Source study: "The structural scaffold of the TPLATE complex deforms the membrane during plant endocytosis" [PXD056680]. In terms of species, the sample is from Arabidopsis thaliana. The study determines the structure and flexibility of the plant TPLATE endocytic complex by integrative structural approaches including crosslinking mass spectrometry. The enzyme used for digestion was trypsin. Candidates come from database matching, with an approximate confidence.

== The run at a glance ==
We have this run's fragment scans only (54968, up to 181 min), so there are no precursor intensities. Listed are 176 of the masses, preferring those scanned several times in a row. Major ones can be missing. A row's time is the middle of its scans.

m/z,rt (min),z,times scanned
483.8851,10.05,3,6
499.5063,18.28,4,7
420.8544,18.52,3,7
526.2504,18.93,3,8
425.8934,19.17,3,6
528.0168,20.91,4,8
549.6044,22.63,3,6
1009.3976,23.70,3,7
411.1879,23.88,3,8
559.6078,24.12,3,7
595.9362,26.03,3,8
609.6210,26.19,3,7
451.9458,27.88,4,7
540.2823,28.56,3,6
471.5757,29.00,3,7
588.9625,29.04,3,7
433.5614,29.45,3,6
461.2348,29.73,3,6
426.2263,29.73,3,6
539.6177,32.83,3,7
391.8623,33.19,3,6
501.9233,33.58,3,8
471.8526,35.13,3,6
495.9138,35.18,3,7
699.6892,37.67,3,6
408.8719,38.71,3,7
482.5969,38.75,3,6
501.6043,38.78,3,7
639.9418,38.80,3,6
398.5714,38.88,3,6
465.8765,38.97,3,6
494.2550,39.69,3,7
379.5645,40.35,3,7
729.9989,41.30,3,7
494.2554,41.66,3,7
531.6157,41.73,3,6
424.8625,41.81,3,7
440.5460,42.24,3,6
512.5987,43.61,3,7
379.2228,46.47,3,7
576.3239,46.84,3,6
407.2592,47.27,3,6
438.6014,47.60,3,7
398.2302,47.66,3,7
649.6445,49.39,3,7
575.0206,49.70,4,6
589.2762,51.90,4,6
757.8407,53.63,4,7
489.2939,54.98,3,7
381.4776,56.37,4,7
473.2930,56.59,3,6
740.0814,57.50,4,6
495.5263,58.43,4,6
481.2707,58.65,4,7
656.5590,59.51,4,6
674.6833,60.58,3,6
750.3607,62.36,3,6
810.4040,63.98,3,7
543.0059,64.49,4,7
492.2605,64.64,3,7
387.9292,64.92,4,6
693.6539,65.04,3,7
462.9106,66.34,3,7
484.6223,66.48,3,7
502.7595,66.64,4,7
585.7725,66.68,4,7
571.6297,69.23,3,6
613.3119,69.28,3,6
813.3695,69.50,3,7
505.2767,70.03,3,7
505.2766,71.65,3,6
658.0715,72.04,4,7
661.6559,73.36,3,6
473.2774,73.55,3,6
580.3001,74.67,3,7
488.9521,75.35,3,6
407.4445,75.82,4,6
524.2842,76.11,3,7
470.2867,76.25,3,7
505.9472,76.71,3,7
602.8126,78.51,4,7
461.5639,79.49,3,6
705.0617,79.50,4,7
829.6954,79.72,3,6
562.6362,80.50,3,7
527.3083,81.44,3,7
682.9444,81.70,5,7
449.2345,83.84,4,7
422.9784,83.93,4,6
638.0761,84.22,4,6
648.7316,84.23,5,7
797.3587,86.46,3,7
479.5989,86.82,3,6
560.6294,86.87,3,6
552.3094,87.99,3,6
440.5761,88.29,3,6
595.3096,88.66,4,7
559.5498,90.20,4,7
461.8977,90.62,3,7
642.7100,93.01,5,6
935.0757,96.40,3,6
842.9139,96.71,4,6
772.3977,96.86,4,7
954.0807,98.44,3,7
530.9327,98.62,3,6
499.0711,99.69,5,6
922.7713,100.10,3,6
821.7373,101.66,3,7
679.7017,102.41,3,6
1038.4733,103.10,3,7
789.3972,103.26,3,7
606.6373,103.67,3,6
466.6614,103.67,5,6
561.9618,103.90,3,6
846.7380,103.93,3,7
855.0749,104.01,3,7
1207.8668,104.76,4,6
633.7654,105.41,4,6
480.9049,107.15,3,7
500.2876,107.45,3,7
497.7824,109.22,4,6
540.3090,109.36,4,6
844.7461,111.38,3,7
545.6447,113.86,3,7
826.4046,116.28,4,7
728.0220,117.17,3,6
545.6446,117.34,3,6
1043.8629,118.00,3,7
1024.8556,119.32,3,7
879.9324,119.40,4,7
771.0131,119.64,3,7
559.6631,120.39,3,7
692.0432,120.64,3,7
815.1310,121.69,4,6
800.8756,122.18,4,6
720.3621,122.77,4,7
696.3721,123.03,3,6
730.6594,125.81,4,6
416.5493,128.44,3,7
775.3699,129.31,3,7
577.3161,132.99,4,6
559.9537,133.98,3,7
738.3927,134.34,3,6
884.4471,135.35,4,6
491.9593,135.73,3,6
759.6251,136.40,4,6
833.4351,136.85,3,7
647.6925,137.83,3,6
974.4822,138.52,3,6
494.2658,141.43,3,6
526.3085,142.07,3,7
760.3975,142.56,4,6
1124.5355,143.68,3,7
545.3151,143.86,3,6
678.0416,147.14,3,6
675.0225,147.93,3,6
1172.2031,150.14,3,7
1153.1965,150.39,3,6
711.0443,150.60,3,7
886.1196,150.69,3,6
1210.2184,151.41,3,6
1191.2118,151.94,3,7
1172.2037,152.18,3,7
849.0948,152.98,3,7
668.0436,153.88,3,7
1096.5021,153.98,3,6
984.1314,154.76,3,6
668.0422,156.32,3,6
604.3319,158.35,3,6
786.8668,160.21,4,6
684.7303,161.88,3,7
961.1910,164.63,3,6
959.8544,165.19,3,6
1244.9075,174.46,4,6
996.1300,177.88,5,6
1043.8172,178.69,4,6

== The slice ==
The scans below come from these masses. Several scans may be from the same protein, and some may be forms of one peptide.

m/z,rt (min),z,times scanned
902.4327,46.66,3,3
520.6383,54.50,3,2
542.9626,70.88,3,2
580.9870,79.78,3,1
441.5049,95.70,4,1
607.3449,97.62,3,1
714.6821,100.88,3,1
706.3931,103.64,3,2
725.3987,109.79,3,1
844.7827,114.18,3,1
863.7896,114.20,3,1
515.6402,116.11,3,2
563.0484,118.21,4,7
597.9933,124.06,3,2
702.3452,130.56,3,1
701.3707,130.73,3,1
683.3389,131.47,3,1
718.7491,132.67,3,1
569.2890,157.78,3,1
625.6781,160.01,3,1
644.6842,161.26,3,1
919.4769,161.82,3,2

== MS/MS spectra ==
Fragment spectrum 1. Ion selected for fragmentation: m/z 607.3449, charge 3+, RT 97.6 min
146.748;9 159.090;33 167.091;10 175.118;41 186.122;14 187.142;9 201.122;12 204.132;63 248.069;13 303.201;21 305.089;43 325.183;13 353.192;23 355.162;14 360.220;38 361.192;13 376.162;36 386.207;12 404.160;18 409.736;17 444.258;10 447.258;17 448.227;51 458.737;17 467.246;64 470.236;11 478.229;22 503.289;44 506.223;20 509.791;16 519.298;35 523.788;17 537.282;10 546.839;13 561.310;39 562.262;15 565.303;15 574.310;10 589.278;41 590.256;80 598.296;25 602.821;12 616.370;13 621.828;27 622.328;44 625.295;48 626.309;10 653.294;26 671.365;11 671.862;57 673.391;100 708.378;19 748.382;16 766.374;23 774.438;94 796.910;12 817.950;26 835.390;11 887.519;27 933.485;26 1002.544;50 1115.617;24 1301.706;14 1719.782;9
Fragment assignments: y6 at 673.39, y7 at 774.44, b7++ at 467.25, y9 at 1002.54, y4 at 503.29, y1 at 175.12, b4 at 519.30, immonium W at 159.09, y8 at 887.52, b7 at 933.49, y14++ at 817.95, b5++ at 353.19, b6++ at 409.74, b7-NH3++ at 458.74, b8++ at 523.79, b9-H2O++ at 565.30, b1 at 186.12, y11 at 1301.71, y5 at 616.37, internal LS at 201.12, b10++ at 602.82, b9++ at 574.31
Peptide candidates:
- (+57.02)-KPVHWLDITGLSQLR (85%)
- something else (15%)

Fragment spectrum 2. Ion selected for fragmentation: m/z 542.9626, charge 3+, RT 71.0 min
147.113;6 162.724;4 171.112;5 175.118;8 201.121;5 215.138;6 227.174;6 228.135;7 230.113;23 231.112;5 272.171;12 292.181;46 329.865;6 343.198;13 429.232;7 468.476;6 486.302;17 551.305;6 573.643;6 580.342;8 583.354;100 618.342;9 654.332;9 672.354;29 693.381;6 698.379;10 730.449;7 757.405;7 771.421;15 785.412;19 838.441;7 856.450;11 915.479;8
Fragment assignments: y5 at 583.35, y5++ at 292.18, b6 at 672.35, b2 at 230.11, y7 at 785.41, y4 at 486.30, b7 at 771.42, b3 at 343.20, y2 at 272.17, y8 at 856.45, y6 at 698.38, y1 at 175.12, internal LTDV at 429.23, y8-H2O at 838.44, internal LT at 215.14, internal IL at 227.17, internal VA at 171.11
Peptide candidates:
- TQILTDVASDPTLPR (99%)

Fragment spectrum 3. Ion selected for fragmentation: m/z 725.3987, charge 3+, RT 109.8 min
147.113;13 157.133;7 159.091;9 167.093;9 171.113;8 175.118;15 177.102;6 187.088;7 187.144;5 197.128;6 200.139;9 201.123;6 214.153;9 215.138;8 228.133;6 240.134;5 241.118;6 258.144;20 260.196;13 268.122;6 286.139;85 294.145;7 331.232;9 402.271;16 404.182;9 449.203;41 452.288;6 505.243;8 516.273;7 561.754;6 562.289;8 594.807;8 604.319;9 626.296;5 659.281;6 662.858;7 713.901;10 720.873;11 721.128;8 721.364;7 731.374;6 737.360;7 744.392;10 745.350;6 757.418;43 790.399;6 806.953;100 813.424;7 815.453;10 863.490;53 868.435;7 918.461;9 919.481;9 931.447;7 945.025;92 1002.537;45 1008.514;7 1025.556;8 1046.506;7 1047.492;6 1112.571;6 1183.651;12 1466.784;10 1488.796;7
Fragment assignments: y16++ at 806.95, y18++ at 945.03, b2 at 286.14, y17++ at 863.49, y19++ at 1002.54, y15++ at 757.42, b3 at 449.20, a2 at 258.14, y4 at 402.27, y1 at 147.11, y2 at 260.20, y14++ at 713.90, y8 at 815.45, y3 at 331.23, internal NL-CO at 200.14, b4 at 562.29, b1 at 171.11, internal NL at 228.13
Peptide candidates:
- (+57.02)-LDYLVSSRPTAVNLADAALK (90%)

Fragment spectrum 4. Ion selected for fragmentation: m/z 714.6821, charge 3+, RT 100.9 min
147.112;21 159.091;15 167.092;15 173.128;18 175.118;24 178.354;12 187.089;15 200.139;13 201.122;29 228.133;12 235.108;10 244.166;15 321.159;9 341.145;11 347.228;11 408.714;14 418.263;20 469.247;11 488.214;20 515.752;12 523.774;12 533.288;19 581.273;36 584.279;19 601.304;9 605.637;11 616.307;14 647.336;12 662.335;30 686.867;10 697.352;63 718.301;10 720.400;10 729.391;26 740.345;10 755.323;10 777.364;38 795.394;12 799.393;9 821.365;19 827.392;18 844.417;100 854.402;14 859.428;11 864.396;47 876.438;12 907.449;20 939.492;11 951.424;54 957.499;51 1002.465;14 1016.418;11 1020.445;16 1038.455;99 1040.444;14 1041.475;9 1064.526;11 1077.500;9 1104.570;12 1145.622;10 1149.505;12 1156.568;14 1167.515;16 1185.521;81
Fragment assignments: b7 at 844.42, y10 at 1038.46, y11 at 1185.52, b6 at 697.35, y9 at 951.42, b8 at 957.50, y8 at 864.40, y7 at 777.36, y6 at 662.34, a2 at 201.12, y1 at 147.11, internal PENF at 488.21, y4 at 418.26, y5 at 533.29, b7-NH3 at 827.39, y11-H2O at 1167.52, y10-H2O at 1020.45, b9 at 1104.57, b8-H2O at 939.49, y3 at 347.23, internal PEN at 341.15, internal FS at 235.11
Peptide candidates:
- DLKPENFLFSSSDEDASLK (99%)

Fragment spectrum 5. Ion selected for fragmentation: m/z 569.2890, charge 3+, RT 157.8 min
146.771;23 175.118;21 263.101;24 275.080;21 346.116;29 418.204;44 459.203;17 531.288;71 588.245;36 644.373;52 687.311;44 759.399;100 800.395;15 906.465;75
Fragment assignments: y6 at 759.40, y7 at 906.47, y4 at 531.29, y5 at 644.37, b6 at 687.31, y3 at 418.20, b5 at 588.25, b3 at 346.12, internal FD at 263.10, b2 at 275.08, y1 at 175.12, b4 at 459.20, b7 at 800.40
Peptide candidates:
- NC(+57.02)ALEVLFDLLNER (99%)

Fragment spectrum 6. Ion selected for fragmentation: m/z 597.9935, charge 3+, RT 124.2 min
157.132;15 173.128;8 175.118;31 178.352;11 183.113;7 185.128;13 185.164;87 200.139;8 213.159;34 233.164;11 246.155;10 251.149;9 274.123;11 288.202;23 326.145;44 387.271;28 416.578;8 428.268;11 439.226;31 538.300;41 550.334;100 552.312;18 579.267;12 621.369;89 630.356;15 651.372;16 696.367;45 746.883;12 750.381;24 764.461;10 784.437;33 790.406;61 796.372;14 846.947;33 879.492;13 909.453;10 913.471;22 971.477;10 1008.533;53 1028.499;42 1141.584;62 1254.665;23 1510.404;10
Fragment assignments: y4 at 550.33, y5 at 621.37, a2 at 185.16, y9 at 1141.58, y13++ at 790.41, b9 at 1008.53, y11++ at 696.37, internal STH at 326.15, y8 at 1028.50, b5 at 538.30, b2 at 213.16, y14++ at 846.95, y6 at 784.44, internal ISTH at 439.23, y1 at 175.12, y3 at 387.27, y2 at 288.20, y10 at 1254.67, y7 at 913.47, b6 at 651.37, b8 at 879.49, y12++ at 746.88, b7 at 764.46, internal HL at 251.15
Peptide candidates:
- VISTHLLDEYAYVLR (99%)

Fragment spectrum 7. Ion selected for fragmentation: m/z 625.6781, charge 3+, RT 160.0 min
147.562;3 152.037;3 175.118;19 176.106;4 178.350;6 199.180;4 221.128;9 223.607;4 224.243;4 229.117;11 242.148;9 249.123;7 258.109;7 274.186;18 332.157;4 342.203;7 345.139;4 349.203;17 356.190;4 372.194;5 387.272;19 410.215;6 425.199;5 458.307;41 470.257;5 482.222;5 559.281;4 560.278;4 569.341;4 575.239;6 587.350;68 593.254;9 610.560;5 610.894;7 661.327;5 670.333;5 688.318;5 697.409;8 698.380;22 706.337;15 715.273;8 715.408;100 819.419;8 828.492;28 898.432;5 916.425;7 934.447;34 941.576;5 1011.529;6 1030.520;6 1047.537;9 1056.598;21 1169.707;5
Fragment assignments: y6 at 715.41, y5 at 587.35, y4 at 458.31, b8 at 934.45, y7 at 828.49, y6-NH3 at 698.38, y9 at 1056.60, y1 at 175.12, y3 at 387.27, y2 at 274.19, y6-H2O++ at 349.20, b6 at 706.34, internal LD at 229.12, internal QL at 242.15, a2 at 221.13, b9 at 1047.54, b5 at 593.25, b7 at 819.42, b2 at 249.12, internal LLD at 342.20, b8-H2O at 916.43, internal QE at 258.11, b9-NH3 at 1030.52, b5-H2O at 575.24, internal DQLL at 470.26, y8 at 941.58, b6-H2O at 688.32, y5-H2O at 569.34, internal TDQ at 345.14, b3-H2O at 332.16
Peptide candidates:
- FTTDQLLDLLQEAIVR (99%)

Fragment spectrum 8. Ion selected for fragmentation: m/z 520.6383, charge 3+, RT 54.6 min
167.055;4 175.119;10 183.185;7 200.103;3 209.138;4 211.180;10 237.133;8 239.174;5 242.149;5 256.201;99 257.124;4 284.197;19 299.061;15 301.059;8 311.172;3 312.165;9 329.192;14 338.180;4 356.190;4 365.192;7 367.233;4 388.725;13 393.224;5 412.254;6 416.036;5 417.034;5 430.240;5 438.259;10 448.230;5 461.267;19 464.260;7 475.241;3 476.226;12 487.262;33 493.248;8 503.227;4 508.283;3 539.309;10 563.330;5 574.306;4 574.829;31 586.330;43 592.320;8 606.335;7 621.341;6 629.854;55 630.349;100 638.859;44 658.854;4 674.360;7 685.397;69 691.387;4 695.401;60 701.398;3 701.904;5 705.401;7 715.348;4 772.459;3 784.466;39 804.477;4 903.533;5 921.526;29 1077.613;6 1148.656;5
Fragment assignments: y13-NH3++ at 630.35, a2 at 256.20, y7 at 685.40, y14++ at 695.40, y13-H2O++ at 629.85, y13++ at 638.86, y6 at 586.33, y8 at 784.47, y5 at 487.26, y12++ at 574.83, y9 at 921.53, b2 at 284.20, y9++ at 461.27, y3 at 329.19, b7++ at 388.73, y1 at 175.12, y11++ at 539.31, b8++ at 438.26, y3-NH3 at 312.17, internal VH at 237.13, internal AGVH at 365.19, b3 at 412.25, y11 at 1077.61, y4 at 430.24, internal LQ at 242.15, y12 at 1148.66, internal GVHV at 393.22, internal VH-CO at 209.14, internal QAGV at 356.19, internal QAG at 257.12, internal QA at 200.10
Peptide candidates:
- (+57.02)-ILQAGVHVVVGTPGR (80%)
- something else (20%)

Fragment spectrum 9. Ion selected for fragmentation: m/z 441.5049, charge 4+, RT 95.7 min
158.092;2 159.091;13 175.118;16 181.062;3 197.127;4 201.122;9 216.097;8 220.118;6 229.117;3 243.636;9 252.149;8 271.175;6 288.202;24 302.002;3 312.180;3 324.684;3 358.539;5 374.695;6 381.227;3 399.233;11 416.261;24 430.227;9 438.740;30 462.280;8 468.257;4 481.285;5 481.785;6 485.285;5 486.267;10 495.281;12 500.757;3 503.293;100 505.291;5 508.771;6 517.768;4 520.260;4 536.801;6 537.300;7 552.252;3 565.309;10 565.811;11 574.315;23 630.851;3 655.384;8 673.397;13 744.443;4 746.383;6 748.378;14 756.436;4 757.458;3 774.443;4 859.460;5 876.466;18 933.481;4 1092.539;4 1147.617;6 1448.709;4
Compared with scan 1, this peptide measures about 57.02 Da lighter. The peaks in common include scan 1's y1, y4, y6 and y7. Shifted by that mass, divided by the ion's charge: that scan's b4 to 462.28, b5++ to 324.68, b6++ to 381.23, b7 to 876.47, b7++ to 438.74.
Fragment assignments: y4 at 503.29, b7++ at 438.74, y2 at 288.20, y3 at 416.26, b10++ at 574.32, b7 at 876.47, y1 at 175.12, internal PVHWLD at 748.38, y6 at 673.40, immonium W at 159.09, b8++ at 495.28, y3-NH3 at 399.23, b10-H2O++ isotope at 565.81, y4-NH3 at 486.27, b10-H2O++ at 565.31, b7-NH3++ at 430.23, y4-NH3++ at 243.64, internal LS at 201.12, b4 at 462.28, internal SQ at 216.10, y6-H2O at 655.38, y4++ at 252.15, b9-H2O++ isotope at 537.30, y2-NH3 at 271.18, b9-H2O++ at 536.80, b10 at 1147.62, y4-H2O at 485.29, y7 at 774.44, y7-H2O at 756.44, internal PV at 197.13, b11++ at 630.85, internal HWLD at 552.25, internal LD at 229.12, b6++ at 381.23, b5++ at 324.68, y1-NH3 at 158.09
Peptide candidates:
- KPVHWLDITGLSQLR (99%)

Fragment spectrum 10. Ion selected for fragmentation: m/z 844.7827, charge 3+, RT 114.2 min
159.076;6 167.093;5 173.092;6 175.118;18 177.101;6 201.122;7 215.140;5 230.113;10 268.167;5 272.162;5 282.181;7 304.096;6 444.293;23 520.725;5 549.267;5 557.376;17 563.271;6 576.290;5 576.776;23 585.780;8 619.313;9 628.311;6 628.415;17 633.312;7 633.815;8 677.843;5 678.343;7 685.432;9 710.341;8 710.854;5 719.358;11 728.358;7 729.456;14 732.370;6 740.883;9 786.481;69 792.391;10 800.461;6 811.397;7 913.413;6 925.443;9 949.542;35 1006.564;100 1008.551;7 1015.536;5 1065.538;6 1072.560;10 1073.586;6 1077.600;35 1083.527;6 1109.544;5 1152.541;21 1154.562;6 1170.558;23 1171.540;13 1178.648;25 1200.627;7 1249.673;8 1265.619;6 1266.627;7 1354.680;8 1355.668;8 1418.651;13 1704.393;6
Fragment assignments: y10 at 1006.56, y8 at 786.48, y11 at 1077.60, y9 at 949.54, y12 at 1178.65, y4 at 444.29, b11-H2O++ at 576.78, b11 at 1170.56, b11-H2O at 1152.54, y1 at 175.12, y5 at 557.38, y6 at 628.42, y7 at 729.46, b14-H2O++ at 719.36, b16++ at 792.39, internal TAG at 230.11, b8 at 925.44, y13 at 1249.67, b13 at 1354.68, b11++ at 585.78, b12-NH3++ at 633.82, b13++ isotope at 678.34, b2 at 201.12, b7 at 811.40, b14++ at 728.36, b12-NH3 at 1266.63, b3-H2O at 282.18, b12-H2O++ at 633.31, b10 at 1083.53, b12-H2O at 1265.62, internal TG at 159.08, internal AT at 173.09, b13++ at 677.84, internal LT at 215.14
Peptide candidates:
- LSVLTHC(+57.02)NTGSLATAGYGTALGVIR (99%)

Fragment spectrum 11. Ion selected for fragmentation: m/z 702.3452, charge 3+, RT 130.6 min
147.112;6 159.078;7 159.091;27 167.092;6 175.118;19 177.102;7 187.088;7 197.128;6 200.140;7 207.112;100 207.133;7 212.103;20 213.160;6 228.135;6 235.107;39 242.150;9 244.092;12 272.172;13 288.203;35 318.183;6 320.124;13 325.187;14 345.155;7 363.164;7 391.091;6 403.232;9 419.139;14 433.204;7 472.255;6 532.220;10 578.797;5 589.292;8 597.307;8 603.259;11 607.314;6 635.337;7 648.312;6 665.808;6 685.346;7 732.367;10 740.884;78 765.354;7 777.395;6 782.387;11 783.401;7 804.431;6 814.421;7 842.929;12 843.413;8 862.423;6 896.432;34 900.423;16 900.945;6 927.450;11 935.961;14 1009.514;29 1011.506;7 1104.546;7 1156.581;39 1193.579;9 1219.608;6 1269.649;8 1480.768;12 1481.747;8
Fragment assignments: a2 at 207.11, y12++ at 740.88, y9 at 1156.58, b2 at 235.11, y2 at 288.20, y7 at 896.43, y8 at 1009.51, internal PN at 212.10, y1 at 175.12, y16++ at 935.96, internal PNL at 325.19, internal DGF at 320.12, y14++ at 842.93, y12 at 1480.77, internal ADG at 244.09, y16-NH3++ at 927.45, y6 at 782.39, y12-NH3++ at 732.37, y3 at 403.23, y4 at 597.31, y13++ at 814.42, y6-NH3 at 765.35, y10++ at 635.34, internal NL-CO at 200.14, internal NL at 228.14, internal FPNL at 472.26, y9++ at 578.80
Peptide candidates:
- SFADGFPNLFINNAH(+57.02)DIR (90%)

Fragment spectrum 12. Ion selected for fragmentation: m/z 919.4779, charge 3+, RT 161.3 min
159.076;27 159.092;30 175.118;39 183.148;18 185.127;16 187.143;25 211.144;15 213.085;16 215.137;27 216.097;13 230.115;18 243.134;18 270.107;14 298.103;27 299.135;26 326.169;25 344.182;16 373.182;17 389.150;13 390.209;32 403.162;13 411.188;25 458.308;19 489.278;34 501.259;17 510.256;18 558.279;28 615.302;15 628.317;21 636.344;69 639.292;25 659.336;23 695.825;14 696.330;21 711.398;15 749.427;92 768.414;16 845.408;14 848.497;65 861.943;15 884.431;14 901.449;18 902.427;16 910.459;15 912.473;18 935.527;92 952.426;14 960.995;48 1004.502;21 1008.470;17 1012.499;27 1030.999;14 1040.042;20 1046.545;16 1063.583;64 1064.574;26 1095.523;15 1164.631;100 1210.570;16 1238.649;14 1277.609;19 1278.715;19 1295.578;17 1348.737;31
Fragment assignments: -
Peptide candidates: unassigned

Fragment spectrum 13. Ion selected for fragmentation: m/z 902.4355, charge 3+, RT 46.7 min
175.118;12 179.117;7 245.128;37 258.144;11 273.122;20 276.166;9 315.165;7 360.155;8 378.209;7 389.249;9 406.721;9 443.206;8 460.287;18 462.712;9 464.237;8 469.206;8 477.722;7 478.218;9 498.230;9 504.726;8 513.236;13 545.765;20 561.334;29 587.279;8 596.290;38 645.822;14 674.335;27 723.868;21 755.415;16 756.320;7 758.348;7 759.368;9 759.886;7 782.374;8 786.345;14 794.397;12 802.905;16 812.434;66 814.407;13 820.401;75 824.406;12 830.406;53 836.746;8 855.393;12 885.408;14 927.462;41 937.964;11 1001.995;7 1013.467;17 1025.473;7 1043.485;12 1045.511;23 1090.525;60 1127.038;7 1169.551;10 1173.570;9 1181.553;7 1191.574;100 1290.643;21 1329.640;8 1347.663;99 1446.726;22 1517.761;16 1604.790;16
Fragment assignments: -
Peptide candidates: not identified

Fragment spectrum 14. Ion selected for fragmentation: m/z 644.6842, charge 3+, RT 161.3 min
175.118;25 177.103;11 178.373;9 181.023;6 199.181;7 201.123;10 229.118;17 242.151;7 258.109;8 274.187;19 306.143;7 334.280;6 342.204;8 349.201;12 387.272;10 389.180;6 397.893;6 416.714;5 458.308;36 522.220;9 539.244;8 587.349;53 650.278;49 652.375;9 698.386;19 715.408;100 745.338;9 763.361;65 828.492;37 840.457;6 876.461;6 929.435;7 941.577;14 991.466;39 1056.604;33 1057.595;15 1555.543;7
Against scan 7, this peptide measures about 57.02 Da heavier. Recurring here: that scan's y2, y3, y4, y5, y6, y7, y8 and y9. Shifted by that mass: scan 7's b2 to 306.14, b5 to 650.28, b6 to 763.36, b8 to 991.47.
Fragment assignments: y6 at 715.41, b6 at 763.36, y5 at 587.35, b5 at 650.28, b8 at 991.47, y7 at 828.49, y4 at 458.31, y9 at 1056.60, y1 at 175.12, y2 at 274.19, y6-NH3 at 698.39, internal LD at 229.12, y8 at 941.58, y6-H2O++ at 349.20, a1 at 177.10, y3 at 387.27, internal LD-CO at 201.12, b4 at 522.22, internal LLD at 342.20, internal QE at 258.11, internal QL at 242.15, b2 at 306.14, b3-H2O at 389.18
Peptide candidates:
- (+57.02)-FTTDQLLDLLQEAIVR (70%)
- something else (30%)

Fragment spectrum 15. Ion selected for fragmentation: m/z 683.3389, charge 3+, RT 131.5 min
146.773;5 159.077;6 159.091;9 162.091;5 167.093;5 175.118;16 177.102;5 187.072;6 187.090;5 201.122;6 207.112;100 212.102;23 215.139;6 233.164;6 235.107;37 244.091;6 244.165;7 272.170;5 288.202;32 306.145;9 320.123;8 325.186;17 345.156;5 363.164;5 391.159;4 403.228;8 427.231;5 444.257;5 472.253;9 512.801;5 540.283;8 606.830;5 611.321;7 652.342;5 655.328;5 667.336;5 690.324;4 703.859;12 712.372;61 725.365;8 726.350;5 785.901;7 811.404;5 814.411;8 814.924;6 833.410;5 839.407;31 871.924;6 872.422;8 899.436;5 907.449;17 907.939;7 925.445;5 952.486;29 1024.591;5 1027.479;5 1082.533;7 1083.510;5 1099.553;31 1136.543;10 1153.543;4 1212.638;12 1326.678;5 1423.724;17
Compared with scan 11, this peptide measures about 57.02 Da lighter. Recurring here: scan 11's b2, y1, y2 and y3. Shifted by that mass: scan 11's y4 to 540.28, y6 to 725.37, y7 to 839.41, y8 to 952.49, y9 to 1099.55.
Fragment assignments: a2 at 207.11, y12++ at 712.37, b2 at 235.11, y2 at 288.20, y9 at 1099.55, y7 at 839.41, y8 at 952.49, internal PN at 212.10, y16++ at 907.45, internal PNL at 325.19, y12 at 1423.72, y1 at 175.12, y12-NH3++ at 703.86, y10 at 1212.64, internal FPNL at 472.25, b3 at 306.15, y4 at 540.28, y14++ at 814.41, y3 at 403.23, internal DGF at 320.12, y6 at 725.37, y15++ isotope at 872.42, y13++ at 785.90, y9-NH3 at 1082.53, y5 at 611.32, internal ADG at 244.09, y15++ at 871.92, y11 at 1326.68, y10++ at 606.83, y11-NH3++ at 655.33, internal FADG at 391.16
Peptide candidates:
- SFADGFPNLFINNAHDIR (99%)

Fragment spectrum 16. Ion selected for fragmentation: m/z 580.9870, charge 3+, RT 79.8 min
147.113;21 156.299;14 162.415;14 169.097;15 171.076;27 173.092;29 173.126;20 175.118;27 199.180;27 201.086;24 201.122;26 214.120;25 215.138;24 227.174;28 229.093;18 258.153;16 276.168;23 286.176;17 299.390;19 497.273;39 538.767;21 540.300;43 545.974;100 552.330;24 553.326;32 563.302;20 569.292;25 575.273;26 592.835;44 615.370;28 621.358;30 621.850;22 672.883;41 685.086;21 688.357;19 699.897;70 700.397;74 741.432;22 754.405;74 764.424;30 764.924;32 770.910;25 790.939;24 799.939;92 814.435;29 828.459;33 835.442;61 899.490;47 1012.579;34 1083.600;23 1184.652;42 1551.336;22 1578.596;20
Fragment assignments: y16++ at 799.94, y14++ isotope at 700.40, y14++ at 699.90, y9 at 899.49, y12++ at 592.84, y12 at 1184.65, y10 at 1012.58, y8 at 828.46, y15++ isotope at 764.92, y15++ at 764.42, b3 at 214.12, b12++ at 569.29, y16-H2O++ at 790.94, y11 at 1083.60, y7 at 741.43, y1 at 147.11, internal LTA at 286.18
Peptide candidates:
- AAAETLTALASHSSGLIK (99%)

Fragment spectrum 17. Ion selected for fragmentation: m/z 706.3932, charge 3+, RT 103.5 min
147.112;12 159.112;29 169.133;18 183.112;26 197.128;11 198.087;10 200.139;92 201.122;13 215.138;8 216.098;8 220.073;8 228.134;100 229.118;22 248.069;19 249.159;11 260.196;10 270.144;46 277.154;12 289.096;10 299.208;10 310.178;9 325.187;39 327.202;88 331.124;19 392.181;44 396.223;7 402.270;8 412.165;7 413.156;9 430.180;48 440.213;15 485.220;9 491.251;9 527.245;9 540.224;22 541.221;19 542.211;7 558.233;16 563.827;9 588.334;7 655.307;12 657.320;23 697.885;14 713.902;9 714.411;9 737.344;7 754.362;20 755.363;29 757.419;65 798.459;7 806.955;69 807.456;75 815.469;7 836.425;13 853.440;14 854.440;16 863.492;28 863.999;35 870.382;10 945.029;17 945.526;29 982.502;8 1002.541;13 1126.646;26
Relative to scan 3, this peptide measures about 57.02 Da lighter. Recurring here: that scan's y4, y8, y14++, y15++, y16++, y17++, y18++ and y19++. Moved by the same mass: scan 3's b2 to 229.12, b3 to 392.18.
Fragment assignments: internal VNL at 327.20, y16++ isotope at 807.46, y16++ at 806.96, y15++ at 757.42, internal PTA at 270.14, b3 at 392.18, y17++ isotope at 864.00, y18++ isotope at 945.53, y17++ at 863.49, b2 at 229.12, y18++ at 945.03, a2 at 201.12, y19++ at 1002.54, y1 at 147.11, y2 at 260.20, y14++ at 713.90, internal DYLV at 491.25, y4 at 402.27, y6 at 588.33, y8 at 815.47
Peptide candidates:
- LDYLVSSRPTAVNLADAALK (99%)

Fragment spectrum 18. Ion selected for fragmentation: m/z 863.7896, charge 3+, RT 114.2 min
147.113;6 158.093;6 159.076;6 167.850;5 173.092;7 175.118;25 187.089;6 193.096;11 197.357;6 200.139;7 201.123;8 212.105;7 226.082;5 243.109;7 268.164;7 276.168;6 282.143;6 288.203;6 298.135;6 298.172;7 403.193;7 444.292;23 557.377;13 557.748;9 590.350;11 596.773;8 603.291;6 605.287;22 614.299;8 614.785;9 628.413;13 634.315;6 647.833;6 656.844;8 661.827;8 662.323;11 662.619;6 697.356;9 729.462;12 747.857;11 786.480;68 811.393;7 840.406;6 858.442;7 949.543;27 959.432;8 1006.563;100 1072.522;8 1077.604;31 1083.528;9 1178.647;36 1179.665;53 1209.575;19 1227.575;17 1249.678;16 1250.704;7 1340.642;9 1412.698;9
Compared with scan 10, the neutral mass is about 57.02 Da heavier. Recurring here: scan 10's y6, y7, y8, y9, y10, y11, y12 and y13. Moved by the same mass, divided by the ion's charge: scan 10's b11 to 1227.58, b11++ to 614.30.
Fragment assignments: y10 at 1006.56, y8 at 786.48, y12 at 1178.65, y11 at 1077.60, y9 at 949.54, y1 at 175.12, y4 at 444.29, b11-H2O++ at 605.29, b11-H2O at 1209.58, b11 at 1227.58, y13 at 1249.68, y5 at 557.38, y6 at 628.41, y7 at 729.46, b12-NH3++ at 662.32, b9 at 1083.53, b12-H2O++ at 661.83, b11++ at 614.30, b2 at 201.12, internal AT at 173.09, y2 at 288.20, y1-NH3 at 158.09, internal TG at 159.08
Peptide candidates:
- LSVLTH(+57.02)C(+57.02)NTGSLATAGYGTALGVIR (65%)
- something else (35%)

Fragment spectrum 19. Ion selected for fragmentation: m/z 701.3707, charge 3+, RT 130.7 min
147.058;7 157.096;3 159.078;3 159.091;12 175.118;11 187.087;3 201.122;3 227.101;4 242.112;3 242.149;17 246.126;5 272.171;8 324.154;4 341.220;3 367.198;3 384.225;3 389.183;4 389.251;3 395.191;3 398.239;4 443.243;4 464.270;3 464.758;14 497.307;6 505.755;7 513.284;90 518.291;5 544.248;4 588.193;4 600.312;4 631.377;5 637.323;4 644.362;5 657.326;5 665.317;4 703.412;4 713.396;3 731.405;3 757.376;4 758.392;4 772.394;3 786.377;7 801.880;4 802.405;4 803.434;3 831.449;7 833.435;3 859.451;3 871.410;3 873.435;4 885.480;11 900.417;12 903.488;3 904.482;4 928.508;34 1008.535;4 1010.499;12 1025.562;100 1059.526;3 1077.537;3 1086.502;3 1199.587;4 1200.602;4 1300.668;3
Fragment assignments: -
Peptide candidates: unidentified

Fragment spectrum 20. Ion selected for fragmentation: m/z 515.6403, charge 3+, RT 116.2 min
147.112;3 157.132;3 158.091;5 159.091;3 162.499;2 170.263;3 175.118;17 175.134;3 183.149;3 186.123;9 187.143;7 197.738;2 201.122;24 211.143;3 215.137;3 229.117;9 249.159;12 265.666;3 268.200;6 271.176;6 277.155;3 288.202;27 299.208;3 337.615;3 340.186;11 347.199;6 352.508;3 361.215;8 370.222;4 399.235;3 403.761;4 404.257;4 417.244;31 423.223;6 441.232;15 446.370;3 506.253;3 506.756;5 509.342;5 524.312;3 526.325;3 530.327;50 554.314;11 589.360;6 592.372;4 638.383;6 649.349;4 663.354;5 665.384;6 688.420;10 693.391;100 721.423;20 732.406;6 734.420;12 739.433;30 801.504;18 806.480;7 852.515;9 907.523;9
Fragment assignments: y5 at 693.39, y4 at 530.33, y3 at 417.24, b6 at 739.43, y2 at 288.20, b6-H2O at 721.42, y1 at 175.12, internal PLET at 441.23, internal IY-CO at 249.16, internal PLE at 340.19, internal PLETI at 554.31, b1 at 186.12, y7 at 907.52, b7 at 852.52, b6-H2O++ at 361.22, internal TI-CO at 187.14, y6 at 806.48, b5 at 638.38, y5++ at 347.20, y2-NH3 at 271.18, y1-NH3 at 158.09, b4 at 509.34, b6++ at 370.22, y3-H2O at 399.24, b2 at 299.21, y4++ at 265.67, internal IY at 277.16, internal LP-CO at 183.15, internal LP at 211.14, internal TI at 215.14
Peptide candidates:
- (+57.02)-KLPLETIYLEIR (80%)
- K(+57.02)LPLETIYLEIR (10%)
The site of the modification is ambiguous.

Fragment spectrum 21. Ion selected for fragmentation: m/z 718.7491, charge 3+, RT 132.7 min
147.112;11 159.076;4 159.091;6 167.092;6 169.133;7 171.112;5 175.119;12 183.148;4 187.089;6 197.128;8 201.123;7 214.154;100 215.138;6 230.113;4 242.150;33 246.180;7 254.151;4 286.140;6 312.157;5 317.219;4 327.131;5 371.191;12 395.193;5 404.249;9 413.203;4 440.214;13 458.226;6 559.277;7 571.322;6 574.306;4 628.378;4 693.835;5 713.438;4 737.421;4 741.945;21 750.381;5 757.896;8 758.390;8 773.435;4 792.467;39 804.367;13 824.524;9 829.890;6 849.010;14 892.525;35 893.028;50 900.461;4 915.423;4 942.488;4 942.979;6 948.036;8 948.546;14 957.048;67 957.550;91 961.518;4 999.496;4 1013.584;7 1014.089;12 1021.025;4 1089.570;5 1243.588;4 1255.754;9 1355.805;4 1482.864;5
Fragment assignments: a2 at 214.15, y18++ isotope at 957.55, y18++ at 957.05, y17++ isotope at 893.03, y15++ at 792.47, y17++ at 892.53, b2 at 242.15, y14++ at 741.95, y18-NH3++ at 948.55, y16++ at 849.01, b4-H2O at 440.21, y19++ isotope at 1014.09, b3 at 371.19, y1 at 147.11, y8 at 824.52, y4 at 404.25, y11 at 1255.75, internal LT-H2O at 197.13, y18-H2O++ at 948.04, y19++ at 1013.58, y2 at 246.18, internal SL at 201.12, b4 at 458.23, internal LT at 215.14, y14 at 1482.86, internal AV at 171.11, y11++ at 628.38, internal TG at 159.08, y3 at 317.22, y13++ at 713.44, internal TGA at 230.11
Peptide candidates:
- (+57.02)-ALESLTGAVFQRPPLISAVK (80%)
- something else (20%)

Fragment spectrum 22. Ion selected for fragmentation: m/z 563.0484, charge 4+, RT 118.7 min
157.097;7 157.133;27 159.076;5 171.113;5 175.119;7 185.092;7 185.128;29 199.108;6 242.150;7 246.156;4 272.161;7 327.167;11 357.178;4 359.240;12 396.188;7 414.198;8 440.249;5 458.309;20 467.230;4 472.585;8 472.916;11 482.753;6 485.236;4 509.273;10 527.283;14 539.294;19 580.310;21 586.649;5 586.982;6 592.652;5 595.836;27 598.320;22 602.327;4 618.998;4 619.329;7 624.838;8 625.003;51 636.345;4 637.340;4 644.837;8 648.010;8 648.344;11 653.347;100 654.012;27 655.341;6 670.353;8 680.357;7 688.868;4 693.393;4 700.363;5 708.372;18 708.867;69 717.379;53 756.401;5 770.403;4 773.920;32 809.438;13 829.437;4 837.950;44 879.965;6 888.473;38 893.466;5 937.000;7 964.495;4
Fragment assignments: -
Peptide candidates: not identified

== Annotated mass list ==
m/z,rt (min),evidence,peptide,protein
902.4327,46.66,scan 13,unassigned,-
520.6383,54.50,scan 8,(+57.02)-ILQAGVHVVVGTPGR (uncertain),"EIF4A1 (or a close relative), if the peptide is right"
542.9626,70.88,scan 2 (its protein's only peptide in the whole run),TQILTDVASDPTLPR,NRPB9A (rests on one peptide)
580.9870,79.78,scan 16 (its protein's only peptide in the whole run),AAAETLTALASHSSGLIK,TOR1 (rests on one peptide)
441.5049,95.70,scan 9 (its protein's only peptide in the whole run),KPVHWLDITGLSQLR,TBL39 (rests on one peptide)
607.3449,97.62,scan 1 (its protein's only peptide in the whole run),(+57.02)-KPVHWLDITGLSQLR,TBL39 (rests on one peptide)
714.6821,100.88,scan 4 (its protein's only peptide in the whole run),DLKPENFLFSSSDEDASLK,CPK12 (rests on one peptide)
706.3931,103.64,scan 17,LDYLVSSRPTAVNLADAALK,At2g05830
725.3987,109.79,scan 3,(+57.02)-LDYLVSSRPTAVNLADAALK,At2g05830
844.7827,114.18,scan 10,LSVLTHC(+57.02)NTGSLATAGYGTALGVIR,At2g05830
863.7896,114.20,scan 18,LSVLTH(+57.02)C(+57.02)NTGSLATAGYGTALGVIR (uncertain),"At2g05830, if the peptide is right"
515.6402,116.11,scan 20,(+57.02)-KLPLETIYLEIR (site uncertain),At2g05830
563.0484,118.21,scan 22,unassigned,-
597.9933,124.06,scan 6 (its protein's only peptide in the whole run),VISTHLLDEYAYVLR,At5g24840 (rests on one peptide)
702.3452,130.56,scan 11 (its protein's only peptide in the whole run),SFADGFPNLFINNAH(+57.02)DIR,PRS4 (rests on one peptide)
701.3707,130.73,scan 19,unassigned,-
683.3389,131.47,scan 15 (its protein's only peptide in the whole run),SFADGFPNLFINNAHDIR,PRS4 (rests on one peptide)
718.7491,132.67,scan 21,(+57.02)-ALESLTGAVFQRPPLISAVK (uncertain),"CBF5, if the peptide is right"
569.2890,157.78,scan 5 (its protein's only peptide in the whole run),NC(+57.02)ALEVLFDLLNER,BIG5 (rests on one peptide)
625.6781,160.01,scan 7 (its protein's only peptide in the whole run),FTTDQLLDLLQEAIVR,UBA2C (rests on one peptide)
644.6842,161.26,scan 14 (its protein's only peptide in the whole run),(+57.02)-FTTDQLLDLLQEAIVR (uncertain),"UBA2C, if the peptide is right (rests on one peptide)"
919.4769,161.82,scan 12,unassigned,-

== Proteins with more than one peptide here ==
- Scans 3, 10, 17 and 20: 3 peptides of Methylthioribose-1-phosphate isomerase (At2g05830, Q9ZUG4). These scans cover residues 26-37, 90-109 and 167-191 of its 374 residues. Scan 18 may belong here too.